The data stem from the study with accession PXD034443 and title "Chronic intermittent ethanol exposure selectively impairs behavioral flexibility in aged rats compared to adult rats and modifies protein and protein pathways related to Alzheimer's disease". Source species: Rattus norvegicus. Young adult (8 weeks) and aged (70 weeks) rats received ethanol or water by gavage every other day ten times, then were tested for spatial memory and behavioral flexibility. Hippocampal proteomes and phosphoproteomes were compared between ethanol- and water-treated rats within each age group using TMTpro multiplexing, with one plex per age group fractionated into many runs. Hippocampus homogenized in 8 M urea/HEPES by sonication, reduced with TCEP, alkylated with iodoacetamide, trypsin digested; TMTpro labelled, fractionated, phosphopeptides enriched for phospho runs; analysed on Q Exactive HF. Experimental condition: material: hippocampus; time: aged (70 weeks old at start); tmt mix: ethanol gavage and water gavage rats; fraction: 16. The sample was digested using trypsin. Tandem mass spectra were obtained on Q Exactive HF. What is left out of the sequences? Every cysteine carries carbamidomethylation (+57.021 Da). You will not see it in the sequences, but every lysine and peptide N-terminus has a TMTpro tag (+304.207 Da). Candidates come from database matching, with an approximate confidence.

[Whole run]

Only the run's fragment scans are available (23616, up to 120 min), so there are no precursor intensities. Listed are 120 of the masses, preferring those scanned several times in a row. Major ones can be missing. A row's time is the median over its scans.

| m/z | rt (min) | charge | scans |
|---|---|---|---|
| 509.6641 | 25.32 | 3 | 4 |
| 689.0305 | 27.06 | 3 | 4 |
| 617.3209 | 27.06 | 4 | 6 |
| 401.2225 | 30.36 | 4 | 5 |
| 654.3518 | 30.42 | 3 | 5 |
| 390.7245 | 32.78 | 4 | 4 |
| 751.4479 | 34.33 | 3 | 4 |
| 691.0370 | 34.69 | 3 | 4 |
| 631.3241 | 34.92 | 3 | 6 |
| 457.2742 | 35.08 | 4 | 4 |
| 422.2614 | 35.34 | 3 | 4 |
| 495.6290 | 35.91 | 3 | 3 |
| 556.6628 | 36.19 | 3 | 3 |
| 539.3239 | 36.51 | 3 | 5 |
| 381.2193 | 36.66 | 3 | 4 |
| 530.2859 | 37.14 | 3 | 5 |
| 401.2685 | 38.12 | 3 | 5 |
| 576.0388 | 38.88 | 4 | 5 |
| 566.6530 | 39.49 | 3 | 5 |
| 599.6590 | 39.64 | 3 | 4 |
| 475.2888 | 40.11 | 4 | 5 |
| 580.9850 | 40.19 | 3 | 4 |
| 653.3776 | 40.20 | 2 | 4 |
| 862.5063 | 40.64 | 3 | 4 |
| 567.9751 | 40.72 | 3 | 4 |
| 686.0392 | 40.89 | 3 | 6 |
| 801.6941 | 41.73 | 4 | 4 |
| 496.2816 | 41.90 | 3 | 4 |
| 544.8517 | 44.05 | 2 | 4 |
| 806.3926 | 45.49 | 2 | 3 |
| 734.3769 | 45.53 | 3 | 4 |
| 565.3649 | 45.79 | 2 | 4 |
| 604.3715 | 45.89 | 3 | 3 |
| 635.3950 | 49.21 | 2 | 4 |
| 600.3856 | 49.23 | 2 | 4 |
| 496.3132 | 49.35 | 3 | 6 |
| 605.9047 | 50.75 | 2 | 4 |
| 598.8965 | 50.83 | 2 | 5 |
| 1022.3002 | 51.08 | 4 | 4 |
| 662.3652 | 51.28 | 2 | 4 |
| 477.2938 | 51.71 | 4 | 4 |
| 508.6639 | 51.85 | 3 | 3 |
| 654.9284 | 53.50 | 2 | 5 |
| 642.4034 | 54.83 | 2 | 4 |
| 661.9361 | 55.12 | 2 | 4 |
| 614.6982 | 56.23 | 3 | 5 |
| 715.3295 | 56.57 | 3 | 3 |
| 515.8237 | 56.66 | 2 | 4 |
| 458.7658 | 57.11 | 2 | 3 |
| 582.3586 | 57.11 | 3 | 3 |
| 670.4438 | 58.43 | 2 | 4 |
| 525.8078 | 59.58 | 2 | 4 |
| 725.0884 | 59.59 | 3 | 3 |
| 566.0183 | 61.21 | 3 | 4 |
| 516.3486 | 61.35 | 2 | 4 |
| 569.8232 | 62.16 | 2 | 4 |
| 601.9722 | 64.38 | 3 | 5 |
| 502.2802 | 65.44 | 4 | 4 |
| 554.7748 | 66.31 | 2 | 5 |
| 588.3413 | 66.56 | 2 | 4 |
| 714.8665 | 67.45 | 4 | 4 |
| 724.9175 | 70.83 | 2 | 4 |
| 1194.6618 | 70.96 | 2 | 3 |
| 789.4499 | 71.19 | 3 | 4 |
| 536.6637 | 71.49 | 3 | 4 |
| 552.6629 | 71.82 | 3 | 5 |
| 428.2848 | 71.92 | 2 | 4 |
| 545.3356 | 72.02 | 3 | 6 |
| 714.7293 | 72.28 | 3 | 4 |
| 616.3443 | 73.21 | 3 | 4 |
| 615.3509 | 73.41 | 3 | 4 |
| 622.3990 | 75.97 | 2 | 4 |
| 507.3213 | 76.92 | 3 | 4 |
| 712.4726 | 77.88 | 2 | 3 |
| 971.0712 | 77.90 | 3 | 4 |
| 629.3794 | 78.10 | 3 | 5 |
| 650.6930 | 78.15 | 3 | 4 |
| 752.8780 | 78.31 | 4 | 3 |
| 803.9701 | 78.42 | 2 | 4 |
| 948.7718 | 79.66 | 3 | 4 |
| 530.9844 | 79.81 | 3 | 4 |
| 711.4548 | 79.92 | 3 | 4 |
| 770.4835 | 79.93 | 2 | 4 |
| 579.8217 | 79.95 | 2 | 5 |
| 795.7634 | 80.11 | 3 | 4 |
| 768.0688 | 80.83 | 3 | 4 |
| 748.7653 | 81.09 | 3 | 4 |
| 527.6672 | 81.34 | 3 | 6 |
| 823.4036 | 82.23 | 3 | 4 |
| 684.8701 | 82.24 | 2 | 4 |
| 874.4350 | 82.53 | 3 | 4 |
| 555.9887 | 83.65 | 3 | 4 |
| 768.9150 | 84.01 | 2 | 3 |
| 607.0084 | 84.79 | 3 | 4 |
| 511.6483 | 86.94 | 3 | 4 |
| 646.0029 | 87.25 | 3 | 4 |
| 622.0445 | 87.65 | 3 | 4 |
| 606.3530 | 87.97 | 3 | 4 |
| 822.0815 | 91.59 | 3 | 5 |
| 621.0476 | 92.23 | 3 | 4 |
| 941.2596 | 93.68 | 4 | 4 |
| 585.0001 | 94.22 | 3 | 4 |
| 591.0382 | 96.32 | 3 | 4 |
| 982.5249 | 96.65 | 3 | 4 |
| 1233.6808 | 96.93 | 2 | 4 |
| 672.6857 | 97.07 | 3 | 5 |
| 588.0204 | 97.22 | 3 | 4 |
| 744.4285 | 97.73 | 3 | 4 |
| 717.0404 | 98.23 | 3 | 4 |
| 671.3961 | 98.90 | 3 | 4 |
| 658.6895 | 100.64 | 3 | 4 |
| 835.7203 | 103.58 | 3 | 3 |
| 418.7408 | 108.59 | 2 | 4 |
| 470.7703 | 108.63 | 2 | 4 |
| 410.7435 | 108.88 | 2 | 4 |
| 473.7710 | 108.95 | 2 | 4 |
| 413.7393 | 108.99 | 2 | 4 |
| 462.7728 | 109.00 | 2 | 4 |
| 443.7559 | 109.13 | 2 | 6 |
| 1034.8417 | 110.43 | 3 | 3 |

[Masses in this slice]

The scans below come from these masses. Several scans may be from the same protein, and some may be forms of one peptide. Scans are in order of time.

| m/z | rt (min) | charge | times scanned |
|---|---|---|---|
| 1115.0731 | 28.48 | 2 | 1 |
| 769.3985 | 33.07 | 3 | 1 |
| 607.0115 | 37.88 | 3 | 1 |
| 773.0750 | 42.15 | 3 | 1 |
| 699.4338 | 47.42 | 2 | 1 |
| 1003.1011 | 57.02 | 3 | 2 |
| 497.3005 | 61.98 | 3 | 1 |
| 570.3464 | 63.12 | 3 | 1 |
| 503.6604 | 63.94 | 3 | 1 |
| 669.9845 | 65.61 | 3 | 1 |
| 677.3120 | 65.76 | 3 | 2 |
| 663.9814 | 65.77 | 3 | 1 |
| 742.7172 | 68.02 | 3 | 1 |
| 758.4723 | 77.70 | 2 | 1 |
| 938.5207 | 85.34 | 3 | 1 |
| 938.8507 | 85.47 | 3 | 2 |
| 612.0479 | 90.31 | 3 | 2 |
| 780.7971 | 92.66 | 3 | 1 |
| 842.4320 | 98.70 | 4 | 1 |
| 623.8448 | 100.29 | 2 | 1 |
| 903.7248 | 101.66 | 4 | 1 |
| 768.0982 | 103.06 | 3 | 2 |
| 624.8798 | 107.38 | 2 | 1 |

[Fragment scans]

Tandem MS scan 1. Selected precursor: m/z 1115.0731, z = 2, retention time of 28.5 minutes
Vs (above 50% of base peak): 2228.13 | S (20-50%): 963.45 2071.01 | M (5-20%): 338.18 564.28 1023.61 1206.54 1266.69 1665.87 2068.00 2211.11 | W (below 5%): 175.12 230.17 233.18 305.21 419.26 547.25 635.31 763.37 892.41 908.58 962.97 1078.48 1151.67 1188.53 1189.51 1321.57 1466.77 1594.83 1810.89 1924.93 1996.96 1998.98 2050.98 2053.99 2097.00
Proposed peptide: NGKDQDAEQAPEYR
Certainty: very high
Protein: Myelin-oligodendrocyte glycoprotein (Mog, Q63345)
Peak annotations:
y1: 175.12
y2: 338.18
y4: 564.28
y5: 635.31
y6: 763.37
y7: 892.41
y8: 963.45
y9: 1078.48
y10: 1206.54
y11: 1321.57
y13: 1810.89
b1: 419.26
b3: 908.58
b4: 1023.61
b5: 1151.67
b6: 1266.69
b8: 1466.77
b9: 1594.83
b10: 1665.87
y4-NH3: 547.25
y10-H2O: 1188.53
y10-NH3: 1189.51
tag ion: 305.21

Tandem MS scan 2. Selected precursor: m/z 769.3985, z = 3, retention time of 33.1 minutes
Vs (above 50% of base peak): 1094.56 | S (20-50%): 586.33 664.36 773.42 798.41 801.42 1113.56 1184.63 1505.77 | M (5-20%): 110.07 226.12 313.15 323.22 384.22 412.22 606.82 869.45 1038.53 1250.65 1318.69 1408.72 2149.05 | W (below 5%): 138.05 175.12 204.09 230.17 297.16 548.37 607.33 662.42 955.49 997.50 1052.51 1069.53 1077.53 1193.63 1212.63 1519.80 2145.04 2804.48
Proposed peptide: GSGTGHPGTGVPQAPDSPAGVR
Certainty: very high
Protein: Beta-1-syntrophin (Sntb1, A6HRH8)
Peak annotations:
y1: 175.12
y6: 586.33
y8: 798.41
y9: 869.45
y10: 997.50
y11: 1094.56
y12: 1193.63
y13: 1250.65
y15: 1408.72
y16: 1505.77
b4: 607.33
b5: 664.36
b6: 801.42
b8: 955.49
b10: 1113.56
b11: 1212.63
b11^2+: 606.82
y11-NH3: 1077.53
b9-H2O: 1038.53
a6: 773.42
a11: 1184.63
PQ internal: 226.12
PQA internal: 297.16
PGTG internal: 313.15
PGTGV internal: 412.22
immonium H: 110.07

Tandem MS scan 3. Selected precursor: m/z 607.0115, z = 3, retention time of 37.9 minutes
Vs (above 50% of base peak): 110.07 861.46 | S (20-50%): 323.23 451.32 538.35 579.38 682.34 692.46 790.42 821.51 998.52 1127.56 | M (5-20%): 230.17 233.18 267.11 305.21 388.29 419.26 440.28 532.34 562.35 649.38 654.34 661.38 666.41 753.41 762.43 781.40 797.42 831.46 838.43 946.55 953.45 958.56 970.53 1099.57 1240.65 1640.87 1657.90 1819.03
Proposed peptide: NIEEAHEIQK
Certainty: very high
Protein: Nesprin-2 (Syne2, A0A8I5ZNW6)
Peak annotations:
y1: 451.32
y2: 579.38
y3: 692.46
y4: 821.51
y5: 958.56
b1: 419.26
b2: 532.34
b3: 661.38
b4: 790.42
b5: 861.46
b6: 998.52
b7: 1127.56
b8: 1240.65
y2-NH3: 562.35
a4: 762.43
a6: 970.53
a7: 1099.57
prec: 1819.03
HE internal: 267.11
immonium H: 110.07
tag ion: 305.21

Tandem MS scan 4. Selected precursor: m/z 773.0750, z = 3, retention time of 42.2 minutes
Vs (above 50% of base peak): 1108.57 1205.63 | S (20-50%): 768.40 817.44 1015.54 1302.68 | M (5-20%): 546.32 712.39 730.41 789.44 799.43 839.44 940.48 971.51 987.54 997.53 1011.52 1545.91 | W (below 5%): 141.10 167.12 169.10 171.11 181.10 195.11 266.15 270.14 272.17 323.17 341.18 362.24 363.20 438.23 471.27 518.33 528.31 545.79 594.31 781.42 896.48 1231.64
Proposed peptide: GPSPSSPTPPPATAPAEQAPR
Certainty: very high
Protein: Glucocorticoid-induced transcript 1 protein (Glcci1, A0A0G2JU60)
Peak annotations:
y2: 272.17
y4: 471.27
y7: 768.40
y8: 839.44
y9: 940.48
y10: 1011.52
y11: 1108.57
y12: 1205.63
y13: 1302.68
b1: 362.24
b3: 546.32
b5: 730.41
b6: 817.44
b8: 1015.54
y11-H2O^2+: 545.79
y12-H2O^2+: 594.31
b3-H2O: 528.31
b5-H2O: 712.39
b6-H2O: 799.43
b7-H2O: 896.48
b8-H2O: 997.53
a3: 518.33
a6: 789.44
a8: 987.54
PA-CO internal: 141.10
PP-CO internal: 167.12
PA internal: 169.10
PP internal: 195.11
PPA internal: 266.15
PAT internal: 270.14
PATA internal: 341.18
PPPA internal: 363.20
PPATA internal: 438.23

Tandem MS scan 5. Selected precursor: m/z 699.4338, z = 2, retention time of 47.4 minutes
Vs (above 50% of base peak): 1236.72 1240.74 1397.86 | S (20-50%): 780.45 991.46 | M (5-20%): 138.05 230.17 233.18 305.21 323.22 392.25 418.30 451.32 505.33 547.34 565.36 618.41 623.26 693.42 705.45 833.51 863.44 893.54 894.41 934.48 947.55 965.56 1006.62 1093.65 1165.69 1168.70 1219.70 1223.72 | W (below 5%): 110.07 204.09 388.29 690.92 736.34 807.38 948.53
Proposed peptide: SLLSQNK
Certainty: very high
Protein: E3 ubiquitin-protein ligase listerin (Ltn1, F1M9Q3)
Peak annotations:
y1: 451.32
y2: 565.36
y3: 693.42
y4: 780.45
y5: 893.54
y6: 1006.62
b1: 392.25
b2: 505.33
b3: 618.41
b4: 705.45
b5: 833.51
b6: 947.55
prec-NH3^2+: 690.92
prec: 1397.86
tag ion: 305.21

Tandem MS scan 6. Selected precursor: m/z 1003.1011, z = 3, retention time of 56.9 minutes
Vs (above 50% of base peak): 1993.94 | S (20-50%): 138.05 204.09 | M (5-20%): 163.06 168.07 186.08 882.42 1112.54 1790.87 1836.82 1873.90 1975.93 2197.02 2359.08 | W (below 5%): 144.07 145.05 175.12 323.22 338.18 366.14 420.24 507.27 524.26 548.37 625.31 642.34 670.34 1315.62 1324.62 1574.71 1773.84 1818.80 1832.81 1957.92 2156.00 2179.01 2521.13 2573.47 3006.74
Proposed peptide: DSYPDGN(HexNAc2Hex5)ITWYR
Certainty: high
Protein: CD166 antigen (Alcam, O35112)
Peak annotations:
y1: 175.12
y2: 338.18
y3: 524.26
y4: 625.31
b1: 420.24
b2: 507.27
b3: 670.34
b5: 882.42
a3: 642.34
oxonium HexNAc fragment: 138.05
oxonium HexNAc fragment: 144.07
oxonium HexNAc-2H2O: 168.07
oxonium HexNAc-H2O: 186.08
oxonium HexNAc: 204.09
oxonium HexHexNAc: 366.14
Y0: 1790.87
Y1: 1993.94
Y2: 2197.02
Y3: 2359.08
Y4: 2521.13

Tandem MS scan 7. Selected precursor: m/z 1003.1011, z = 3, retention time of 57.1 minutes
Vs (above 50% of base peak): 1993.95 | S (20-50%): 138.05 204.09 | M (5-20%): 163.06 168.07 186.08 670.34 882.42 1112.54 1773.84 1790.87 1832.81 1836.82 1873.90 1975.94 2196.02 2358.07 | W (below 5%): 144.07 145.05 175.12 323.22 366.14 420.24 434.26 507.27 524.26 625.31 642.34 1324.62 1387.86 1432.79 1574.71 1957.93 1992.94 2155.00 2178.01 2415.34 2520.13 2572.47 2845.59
Proposed peptide: DSYPDGN(HexNAc2Hex5)ITWYR
Certainty: high
Protein: CD166 antigen (Alcam, O35112)
Peak annotations:
y1: 175.12
y3: 524.26
y4: 625.31
b1: 420.24
b2: 507.27
b3: 670.34
b5: 882.42
a3: 642.34
oxonium HexNAc fragment: 138.05
oxonium HexNAc fragment: 144.07
oxonium HexNAc-2H2O: 168.07
oxonium HexNAc-H2O: 186.08
oxonium HexNAc: 204.09
oxonium HexHexNAc: 366.14
Y0: 1790.87
Y1: 1993.95

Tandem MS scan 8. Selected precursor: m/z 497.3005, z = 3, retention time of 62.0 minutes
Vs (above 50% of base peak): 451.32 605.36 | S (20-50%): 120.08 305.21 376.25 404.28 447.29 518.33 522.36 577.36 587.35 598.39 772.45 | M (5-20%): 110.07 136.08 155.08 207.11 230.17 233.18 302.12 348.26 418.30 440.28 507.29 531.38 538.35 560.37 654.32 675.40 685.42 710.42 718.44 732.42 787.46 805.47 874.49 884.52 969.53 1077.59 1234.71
Proposed peptide: VNSLSSFK
Certainty: very high
Protein: Collagen alpha-2(VI) chain (Col6a2, A6JKC0)
Peak annotations:
y1: 451.32
y2: 598.39
y3: 685.42
y4: 772.45
b1: 404.28
b2: 518.33
b3: 605.36
b4: 718.44
b5: 805.47
b3-H2O: 587.35
b5-H2O: 787.46
b6-H2O: 874.49
a3: 577.36
immonium F: 120.08
tag ion: 305.21

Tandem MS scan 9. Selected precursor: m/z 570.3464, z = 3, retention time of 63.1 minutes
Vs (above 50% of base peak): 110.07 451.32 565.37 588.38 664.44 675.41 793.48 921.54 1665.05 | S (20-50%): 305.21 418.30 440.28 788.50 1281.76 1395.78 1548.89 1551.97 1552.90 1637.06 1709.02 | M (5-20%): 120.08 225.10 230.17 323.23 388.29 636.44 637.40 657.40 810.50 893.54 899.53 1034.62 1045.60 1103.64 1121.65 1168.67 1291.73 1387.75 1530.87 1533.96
Proposed peptide: LFVEQLSHK
Certainty: very high
Protein: Phosphofurin acidic cluster sorting protein 2 (Pacs2, D3ZJG4)
Peak annotations:
y1: 451.32
y2: 588.38
y3: 675.41
y4: 788.50
y6: 1045.60
y8: 1291.73
b1: 418.30
b2: 565.37
b3: 664.44
b4: 793.48
b5: 921.54
b6: 1034.62
b7: 1121.65
y3-H2O: 657.40
y5-NH3: 899.53
b7-H2O: 1103.64
a3: 636.44
a5: 893.54
prec: 1709.02
SH internal: 225.10
immonium H: 110.07
immonium F: 120.08
tag ion: 305.21

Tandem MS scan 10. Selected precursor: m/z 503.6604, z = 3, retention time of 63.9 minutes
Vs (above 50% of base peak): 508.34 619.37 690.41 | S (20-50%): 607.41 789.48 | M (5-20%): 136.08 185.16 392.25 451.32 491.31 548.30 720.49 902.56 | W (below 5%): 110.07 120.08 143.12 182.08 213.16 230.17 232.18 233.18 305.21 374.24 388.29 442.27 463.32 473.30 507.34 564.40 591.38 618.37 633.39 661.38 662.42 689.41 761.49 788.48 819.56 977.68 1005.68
Proposed peptide: SVQAVLVGK
Certainty: very high
Protein: RCR-type E3 ubiquitin transferase (Mycbp2, A0A8I6A2N3)
Peak annotations:
y1: 451.32
y2: 508.34
y3: 607.41
y4: 720.49
y5: 819.56
b1: 392.25
b2: 491.31
b3: 619.37
b4: 690.41
b5: 789.48
b6: 902.56
b2-H2O: 473.30
a2: 463.32
a3: 591.38
a4: 662.42
a5: 761.49
VL-CO internal: 185.16
VL internal: 213.16
tag ion: 305.21

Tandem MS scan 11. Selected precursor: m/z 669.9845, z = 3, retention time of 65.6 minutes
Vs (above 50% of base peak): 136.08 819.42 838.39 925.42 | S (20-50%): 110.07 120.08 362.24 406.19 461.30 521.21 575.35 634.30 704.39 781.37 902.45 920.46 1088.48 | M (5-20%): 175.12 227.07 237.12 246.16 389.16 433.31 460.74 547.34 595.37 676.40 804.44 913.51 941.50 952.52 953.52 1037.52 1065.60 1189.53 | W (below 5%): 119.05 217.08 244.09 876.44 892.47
Proposed peptide: GVNEDTYSGFLDCAR
Certainty: very high
Protein: Mitochondrial glutamate carrier 1 (Slc25a22, A0A0G2K5L2)
Peak annotations:
y1: 175.12
y2: 246.16
y3: 406.19
y4: 521.21
y5: 634.30
y6: 781.37
y7: 838.39
y8: 925.42
y9: 1088.48
y10: 1189.53
b1: 362.24
b2: 461.30
b3: 575.35
b4: 704.39
b5: 819.42
b6: 920.46
y3-NH3: 389.16
b6-H2O: 902.45
a2: 433.31
a4: 676.40
a6: 892.47
DT internal: 217.08
NE internal: 244.09
immonium F: 120.08
immonium Y: 136.08

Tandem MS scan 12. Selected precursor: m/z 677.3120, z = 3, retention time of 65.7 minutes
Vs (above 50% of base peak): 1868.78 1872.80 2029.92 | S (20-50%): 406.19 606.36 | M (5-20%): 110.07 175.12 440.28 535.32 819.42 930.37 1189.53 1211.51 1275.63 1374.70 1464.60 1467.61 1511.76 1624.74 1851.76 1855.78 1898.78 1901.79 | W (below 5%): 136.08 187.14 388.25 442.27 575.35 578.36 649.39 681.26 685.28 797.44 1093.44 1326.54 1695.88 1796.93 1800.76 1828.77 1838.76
Proposed peptide: GVNEDTYSGFLDCAR + a sodium ion in place of a proton (+21.982 Da) (site open)
Certainty: low
Protein: Mitochondrial glutamate carrier 1 (Slc25a22, A0A0G2K5L2), if the peptide is right
Peak annotations:
y1: 175.12
y3: 406.19
y10: 1189.53
y11: 1326.54
b3: 575.35
b12: 1624.74
prec: 2029.92
immonium Y: 136.08

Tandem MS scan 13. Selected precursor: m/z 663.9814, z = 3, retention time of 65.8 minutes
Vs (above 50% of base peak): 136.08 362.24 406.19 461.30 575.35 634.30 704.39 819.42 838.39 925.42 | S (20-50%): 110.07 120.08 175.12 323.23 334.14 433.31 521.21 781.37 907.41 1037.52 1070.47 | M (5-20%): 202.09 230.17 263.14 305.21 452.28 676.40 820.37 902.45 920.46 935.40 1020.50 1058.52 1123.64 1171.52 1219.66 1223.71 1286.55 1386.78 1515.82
Relative to scan 11, this peptide measures about 18.01 Da lighter. Recurring here: scan 11's b5, b6, y1, y3, y4, y5, y6 and y7. Shifted by that mass: that scan's y8 to 907.41, y9 to 1070.47, y10 to 1171.52.
Proposed peptide: GVNEDTYS(-h2o)GFLDCAR
Certainty: high
Protein: Mitochondrial glutamate carrier 1 (Slc25a22, A0A0G2K5L2)
Peak annotations:
y1: 175.12
y3: 406.19
y4: 521.21
y5: 634.30
y6: 781.37
y7: 838.39
y8: 907.41
y9: 1070.47
y10: 1171.52
y11: 1286.55
b1: 362.24
b2: 461.30
b3: 575.35
b4: 704.39
b5: 819.42
b6: 920.46
b6-H2O: 902.45
a2: 433.31
a4: 676.40
TYS(-h2o) internal: 334.14
immonium F: 120.08
immonium Y: 136.08
tag ion: 305.21

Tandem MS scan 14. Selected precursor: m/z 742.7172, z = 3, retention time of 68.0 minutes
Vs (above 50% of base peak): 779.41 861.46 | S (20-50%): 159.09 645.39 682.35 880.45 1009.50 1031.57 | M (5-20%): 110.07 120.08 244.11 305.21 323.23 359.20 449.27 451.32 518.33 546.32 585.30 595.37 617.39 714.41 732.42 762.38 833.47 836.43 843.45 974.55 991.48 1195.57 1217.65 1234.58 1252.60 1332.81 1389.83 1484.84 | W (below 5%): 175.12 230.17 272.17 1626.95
Proposed peptide: GSPVSEIGWETPPPESPR
Certainty: very high
Protein: Beta-1-syntrophin (Sntb1, A6HRH8)
Peak annotations:
y1: 175.12
y2: 272.17
y3: 359.20
y5: 585.30
y6: 682.35
y7: 779.41
y8: 880.45
y9: 1009.50
y10: 1195.57
y11: 1252.60
b2: 449.27
b3: 546.32
b4: 645.39
b5: 732.42
b6: 861.46
b7: 974.55
b8: 1031.57
b9: 1217.65
y7-NH3: 762.38
y9-H2O: 991.48
y11-H2O: 1234.58
b5-H2O: 714.41
b6-H2O: 843.45
a3: 518.33
a4: 617.39
a6: 833.47
GW internal: 244.11
immonium W: 159.09
tag ion: 305.21

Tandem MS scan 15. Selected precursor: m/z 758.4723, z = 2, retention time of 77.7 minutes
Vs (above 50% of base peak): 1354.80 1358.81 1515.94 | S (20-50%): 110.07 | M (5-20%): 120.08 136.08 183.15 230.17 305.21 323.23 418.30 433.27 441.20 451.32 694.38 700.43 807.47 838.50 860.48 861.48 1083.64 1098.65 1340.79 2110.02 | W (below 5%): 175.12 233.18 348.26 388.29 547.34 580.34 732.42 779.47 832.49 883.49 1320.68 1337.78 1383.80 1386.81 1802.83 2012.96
Proposed peptide: IIGIDINK with a sodium ion in place of a proton (+21.982 Da); the site is not settled
Certainty: very low
Protein: All-trans-retinol dehydrogenase [NAD(+)] ADH7 (Adh7, P41682) (or a close relative), if the peptide is right
Peak annotations:
y1: 451.32
y7: 1098.65
b1: 418.30
b5: 838.50
prec: 1515.94
tag ion: 305.21

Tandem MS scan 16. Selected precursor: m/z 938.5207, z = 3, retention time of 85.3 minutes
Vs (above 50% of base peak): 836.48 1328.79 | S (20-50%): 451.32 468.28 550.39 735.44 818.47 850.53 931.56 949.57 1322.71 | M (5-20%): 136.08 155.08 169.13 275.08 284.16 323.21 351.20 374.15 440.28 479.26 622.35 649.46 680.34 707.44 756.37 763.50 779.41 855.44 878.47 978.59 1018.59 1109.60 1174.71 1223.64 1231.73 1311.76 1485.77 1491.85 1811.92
Proposed peptide: YPGITLCNVYPGPVQSNVVK
Certainty: very high
Protein: Dehydrogenase/reductase 7 (Dhrs7, D4A0T8)
Peak annotations:
y1: 451.32
y2: 550.39
y3: 649.46
y4: 763.50
y5: 850.53
y6: 978.59
y8: 1174.71
y9: 1231.73
y10: 1328.79
y11: 1491.85
b1: 468.28
b3: 622.35
b4: 735.44
b5: 836.48
b6: 949.57
b7: 1109.60
b8: 1223.64
b9: 1322.71
b10: 1485.77
y10-NH3: 1311.76
b5-H2O: 818.47
b6-H2O: 931.56
a1: 440.28
a4: 707.44
PG internal: 155.08
CN internal: 275.08
PGPV internal: 351.20
CNV internal: 374.15
PGPVQ internal: 479.26
immonium Y: 136.08

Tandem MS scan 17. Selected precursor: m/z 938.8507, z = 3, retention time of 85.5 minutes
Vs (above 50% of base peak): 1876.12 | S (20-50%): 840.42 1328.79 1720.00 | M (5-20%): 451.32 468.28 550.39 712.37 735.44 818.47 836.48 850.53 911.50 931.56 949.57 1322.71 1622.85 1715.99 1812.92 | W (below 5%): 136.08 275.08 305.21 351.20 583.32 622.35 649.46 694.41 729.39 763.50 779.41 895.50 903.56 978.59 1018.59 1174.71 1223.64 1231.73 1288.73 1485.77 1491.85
Proposed peptide: YPGITLCNVYPGPVQSNVVK via the M+1 peak
Certainty: high
Protein: Dehydrogenase/reductase 7 (Dhrs7, D4A0T8)
Peak annotations:
y1: 451.32
y2: 550.39
y3: 649.46
y4: 763.50
y5: 850.53
y6: 978.59
y8: 1174.71
y9: 1231.73
y10: 1328.79
y11: 1491.85
b1: 468.28
b3: 622.35
b4: 735.44
b5: 836.48
b6: 949.57
b8: 1223.64
b9: 1322.71
b10: 1485.77
b5-H2O: 818.47
b6-H2O: 931.56
CN internal: 275.08
PGPV internal: 351.20
immonium Y: 136.08
tag ion: 305.21

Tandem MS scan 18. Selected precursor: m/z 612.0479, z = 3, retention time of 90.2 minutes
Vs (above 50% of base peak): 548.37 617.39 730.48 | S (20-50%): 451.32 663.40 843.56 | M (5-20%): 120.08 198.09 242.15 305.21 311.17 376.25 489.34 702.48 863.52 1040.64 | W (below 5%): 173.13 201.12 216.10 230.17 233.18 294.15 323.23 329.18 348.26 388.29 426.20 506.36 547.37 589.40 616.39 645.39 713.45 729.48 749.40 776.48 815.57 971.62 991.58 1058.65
Proposed peptide: ALQILQSIDPK
Certainty: very high
Protein: Signal transducing adapter molecule 2 (Stam2, Q5XHY7)
Peak annotations:
y1: 451.32
y2: 548.37
y3: 663.40
y4: 776.48
y5: 863.52
y6: 991.58
b1: 376.25
b2: 489.34
b3: 617.39
b4: 730.48
b5: 843.56
b6: 971.62
b7: 1058.65
y3-H2O: 645.39
b4-NH3: 713.45
b7-H2O: 1040.64
a1: 348.26
a3: 589.40
a4: 702.48
a5: 815.57
SI-CO internal: 173.13
QS-H2O internal: 198.09
SI internal: 201.12
QS internal: 216.10
LQ internal: 242.15
LQS-H2O internal: 311.17
LQS internal: 329.18
tag ion: 305.21

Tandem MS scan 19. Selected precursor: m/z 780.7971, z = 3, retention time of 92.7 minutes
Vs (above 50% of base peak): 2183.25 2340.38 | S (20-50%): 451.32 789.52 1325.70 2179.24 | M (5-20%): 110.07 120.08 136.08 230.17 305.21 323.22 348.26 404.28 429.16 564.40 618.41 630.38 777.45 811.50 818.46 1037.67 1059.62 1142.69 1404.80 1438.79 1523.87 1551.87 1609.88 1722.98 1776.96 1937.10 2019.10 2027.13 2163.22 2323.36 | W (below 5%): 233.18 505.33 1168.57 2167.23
Proposed peptide: VTILNGASQDLIPQLK + a sodium ion in place of a proton (+21.982 Da) (site open)
Certainty: high
Protein: Catechol O-methyltransferase (Comt, P22734)
Peak annotations:
y1: 451.32
y2: 564.40
y4: 789.52
y12: 1609.88
y13: 1722.98
y15: 1937.10
b1: 404.28
b2: 505.33
b3: 618.41
b10: 1325.70
b11: 1438.79
b12: 1551.87
b14: 1776.96
a12: 1523.87
prec: 2340.38
tag ion: 305.21

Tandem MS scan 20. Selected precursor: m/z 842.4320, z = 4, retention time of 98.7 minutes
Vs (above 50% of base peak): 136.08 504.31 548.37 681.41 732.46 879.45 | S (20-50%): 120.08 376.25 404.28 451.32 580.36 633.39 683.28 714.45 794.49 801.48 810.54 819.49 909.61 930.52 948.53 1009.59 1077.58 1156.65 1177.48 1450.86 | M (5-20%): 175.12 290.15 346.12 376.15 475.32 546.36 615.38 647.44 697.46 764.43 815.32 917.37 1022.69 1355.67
Proposed peptide: AVASVSEEYDLLDDGGDAVFSQLTEK
Certainty: very high
Protein: 3'-5' RNA helicase YTHDC2 (Ythdc2, A0A8I5ZKH1)
Peak annotations:
y1: 451.32
y2: 580.36
y3: 681.41
y4: 794.49
y6: 1009.59
y7: 1156.65
b1: 376.25
b2: 475.32
b3: 546.36
b4: 633.39
b5: 732.46
b6: 819.49
b7: 948.53
b8: 1077.58
b10: 1355.67
b4-H2O: 615.38
b5-H2O: 714.45
b6-H2O: 801.48
b7-H2O: 930.52
SEE internal: 346.12
immonium F: 120.08
immonium Y: 136.08

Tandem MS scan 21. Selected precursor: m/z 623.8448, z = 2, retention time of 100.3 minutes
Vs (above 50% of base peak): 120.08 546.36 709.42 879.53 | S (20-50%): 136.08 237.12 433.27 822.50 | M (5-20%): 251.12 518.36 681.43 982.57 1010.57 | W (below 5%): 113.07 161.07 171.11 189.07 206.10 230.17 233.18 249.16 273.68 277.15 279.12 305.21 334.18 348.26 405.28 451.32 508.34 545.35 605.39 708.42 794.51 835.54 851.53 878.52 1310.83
Proposed peptide: QLYLGMFA
Certainty: very high
Protein: Tetratricopeptide repeat protein 9C (Ttc9c, Q6P5P3)
Peak annotations:
y2: 237.12
b1: 433.27
b2: 546.36
b3: 709.42
b4: 822.50
b5: 879.53
b6: 1010.57
a1: 405.28
a2: 518.36
a3: 681.43
a4: 794.51
a5: 851.53
a6: 982.57
GM-CO internal: 161.07
LG internal: 171.11
GM internal: 189.07
LY-CO internal: 249.16
MF-CO internal: 251.12
LY internal: 277.15
MF internal: 279.12
YLG internal: 334.18
immonium F: 120.08
immonium Y: 136.08
tag ion: 305.21

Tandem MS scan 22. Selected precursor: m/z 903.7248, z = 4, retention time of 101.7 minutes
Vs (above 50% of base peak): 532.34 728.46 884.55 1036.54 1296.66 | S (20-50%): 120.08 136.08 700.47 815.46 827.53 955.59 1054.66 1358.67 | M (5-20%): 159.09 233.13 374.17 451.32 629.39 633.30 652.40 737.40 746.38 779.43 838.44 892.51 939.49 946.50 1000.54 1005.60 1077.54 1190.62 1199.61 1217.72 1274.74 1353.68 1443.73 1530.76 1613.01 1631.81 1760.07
Proposed peptide: LNPVVGAVYGPEFYAVTSFPYPTTGTAVAYR
Certainty: very high
Protein: RNA binding protein fox-1 homolog (Rbfox3, A6HL63)
Peak annotations:
y7: 737.40
y8: 838.44
y9: 939.49
y10: 1036.54
y11: 1199.61
y12: 1296.66
y13: 1443.73
y14: 1530.76
y15: 1631.81
b2: 532.34
b3: 629.39
b4: 728.46
b5: 827.53
b6: 884.55
b7: 955.59
b8: 1054.66
b9: 1217.72
b10: 1274.74
a4: 700.47
PEF internal: 374.17
immonium F: 120.08
immonium Y: 136.08
Probable co-eluting peptide: ALYYWNNEYIMSLISDNAAR [z=3] - y6 633.30, b3 652.40, y7 746.38, b4 815.46, y9 946.50, y10 1077.54, y11 1190.62, y12 1353.68, b8 1358.67

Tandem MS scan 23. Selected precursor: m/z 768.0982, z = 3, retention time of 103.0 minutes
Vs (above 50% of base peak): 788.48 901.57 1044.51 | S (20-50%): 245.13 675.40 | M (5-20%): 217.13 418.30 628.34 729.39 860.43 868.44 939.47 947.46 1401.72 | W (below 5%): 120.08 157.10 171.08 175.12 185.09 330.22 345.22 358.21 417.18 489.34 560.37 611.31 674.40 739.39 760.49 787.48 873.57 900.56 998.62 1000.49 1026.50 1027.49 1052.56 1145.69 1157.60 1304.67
Proposed peptide: LAADLLPFIPSMTPGEVAR
Certainty: very high
Protein: FAST kinase domain-containing protein 4 (Tbrg4, Q5M9G9)
Peak annotations:
y1: 175.12
y3: 345.22
y6: 628.34
y7: 729.39
y8: 860.43
y9: 947.46
y10: 1044.51
y11: 1157.60
y12: 1304.67
y13: 1401.72
b1: 418.30
b2: 489.34
b3: 560.37
b4: 675.40
b5: 788.48
b6: 901.57
b7: 998.62
b8: 1145.69
y6-NH3: 611.31
y10-H2O: 1026.50
y10-NH3: 1027.49
a5: 760.49
a6: 873.57
PS-CO internal: 157.10
PS internal: 185.09
PF-CO internal: 217.13
PF internal: 245.13
LPF internal: 358.21
PSMT internal: 417.18
immonium F: 120.08

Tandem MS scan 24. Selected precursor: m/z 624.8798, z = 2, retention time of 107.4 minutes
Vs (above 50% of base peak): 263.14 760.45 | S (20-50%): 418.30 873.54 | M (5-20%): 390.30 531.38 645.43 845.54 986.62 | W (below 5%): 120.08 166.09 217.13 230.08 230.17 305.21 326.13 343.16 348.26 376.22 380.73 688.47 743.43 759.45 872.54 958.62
Proposed peptide: ILNDLLPF
Certainty: very high
Protein: Rho guanine nucleotide exchange factor 1 (Arhgef1, A0A0G2JU01)
Peak annotations:
y1: 166.09
y2: 263.14
y3: 376.22
b1: 418.30
b2: 531.38
b3: 645.43
b4: 760.45
b5: 873.54
b6: 986.62
b4-NH3: 743.43
a1: 390.30
a5: 845.54
a6: 958.62
ND internal: 230.08
LND internal: 343.16
immonium F: 120.08
tag ion: 305.21

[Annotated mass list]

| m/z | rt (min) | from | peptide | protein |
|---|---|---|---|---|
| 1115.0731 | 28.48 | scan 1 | NGKDQDAEQAPEYR | Mog |
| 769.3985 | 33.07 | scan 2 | GSGTGHPGTGVPQAPDSPAGVR | Sntb1 |
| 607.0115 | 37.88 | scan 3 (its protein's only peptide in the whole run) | NIEEAHEIQK | Syne2 (rests on one peptide) |
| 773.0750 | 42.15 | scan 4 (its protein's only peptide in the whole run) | GPSPSSPTPPPATAPAEQAPR | Glcci1 (rests on one peptide) |
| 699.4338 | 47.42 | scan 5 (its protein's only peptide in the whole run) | SLLSQNK | Ltn1 (rests on one peptide) |
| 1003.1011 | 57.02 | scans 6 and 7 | DSYPDGN(HexNAc2Hex5)ITWYR | Alcam |
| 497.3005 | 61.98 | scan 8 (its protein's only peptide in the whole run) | VNSLSSFK | Col6a2 (rests on one peptide) |
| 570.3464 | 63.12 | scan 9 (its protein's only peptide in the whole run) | LFVEQLSHK | Pacs2 (rests on one peptide) |
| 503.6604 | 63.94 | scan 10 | SVQAVLVGK | Mycbp2 |
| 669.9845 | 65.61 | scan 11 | GVNEDTYSGFLDCAR | Slc25a22 |
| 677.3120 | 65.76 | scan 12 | GVNEDTYSGFLDCAR and a sodium ion in place of a proton (+21.982 Da), position not fixed by the fragments (only a guess) | Slc25a22, if the peptide is right |
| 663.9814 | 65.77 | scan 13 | GVNEDTYS(-h2o)GFLDCAR | Slc25a22 |
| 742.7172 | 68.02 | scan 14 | GSPVSEIGWETPPPESPR | Sntb1 |
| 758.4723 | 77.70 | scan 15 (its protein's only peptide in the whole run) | IIGIDINK and a sodium ion in place of a proton (+21.982 Da), position not fixed by the fragments (only a guess) | Adh7 (or a close relative), if the peptide is right (rests on one peptide) |
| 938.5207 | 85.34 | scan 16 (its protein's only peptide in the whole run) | YPGITLCNVYPGPVQSNVVK | Dhrs7 (rests on one peptide) |
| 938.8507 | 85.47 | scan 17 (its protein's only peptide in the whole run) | YPGITLCNVYPGPVQSNVVK via the M+1 peak | Dhrs7 (rests on one peptide) |
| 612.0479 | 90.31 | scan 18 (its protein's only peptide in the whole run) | ALQILQSIDPK | Stam2 (rests on one peptide) |
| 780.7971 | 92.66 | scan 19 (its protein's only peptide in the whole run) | VTILNGASQDLIPQLK plus a sodium ion in place of a proton (+21.982 Da), site not determined | Comt (rests on one peptide) |
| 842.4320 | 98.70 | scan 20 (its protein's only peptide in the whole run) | AVASVSEEYDLLDDGGDAVFSQLTEK | Ythdc2 (rests on one peptide) |
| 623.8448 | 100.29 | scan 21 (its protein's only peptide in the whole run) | QLYLGMFA | Ttc9c (rests on one peptide) |
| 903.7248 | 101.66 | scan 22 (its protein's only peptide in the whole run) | LNPVVGAVYGPEFYAVTSFPYPTTGTAVAYR | Rbfox3 (rests on one peptide) |
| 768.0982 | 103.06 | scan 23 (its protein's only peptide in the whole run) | LAADLLPFIPSMTPGEVAR | Tbrg4 (rests on one peptide) |
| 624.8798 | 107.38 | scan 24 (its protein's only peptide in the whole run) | ILNDLLPF | Arhgef1 (rests on one peptide) |

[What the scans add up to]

- Scans 2 and 14: 2 peptides of Beta-1-syntrophin (Sntb1, A6HRH8). These scans cover residues 72-93 and 205-222 of its 539 residues.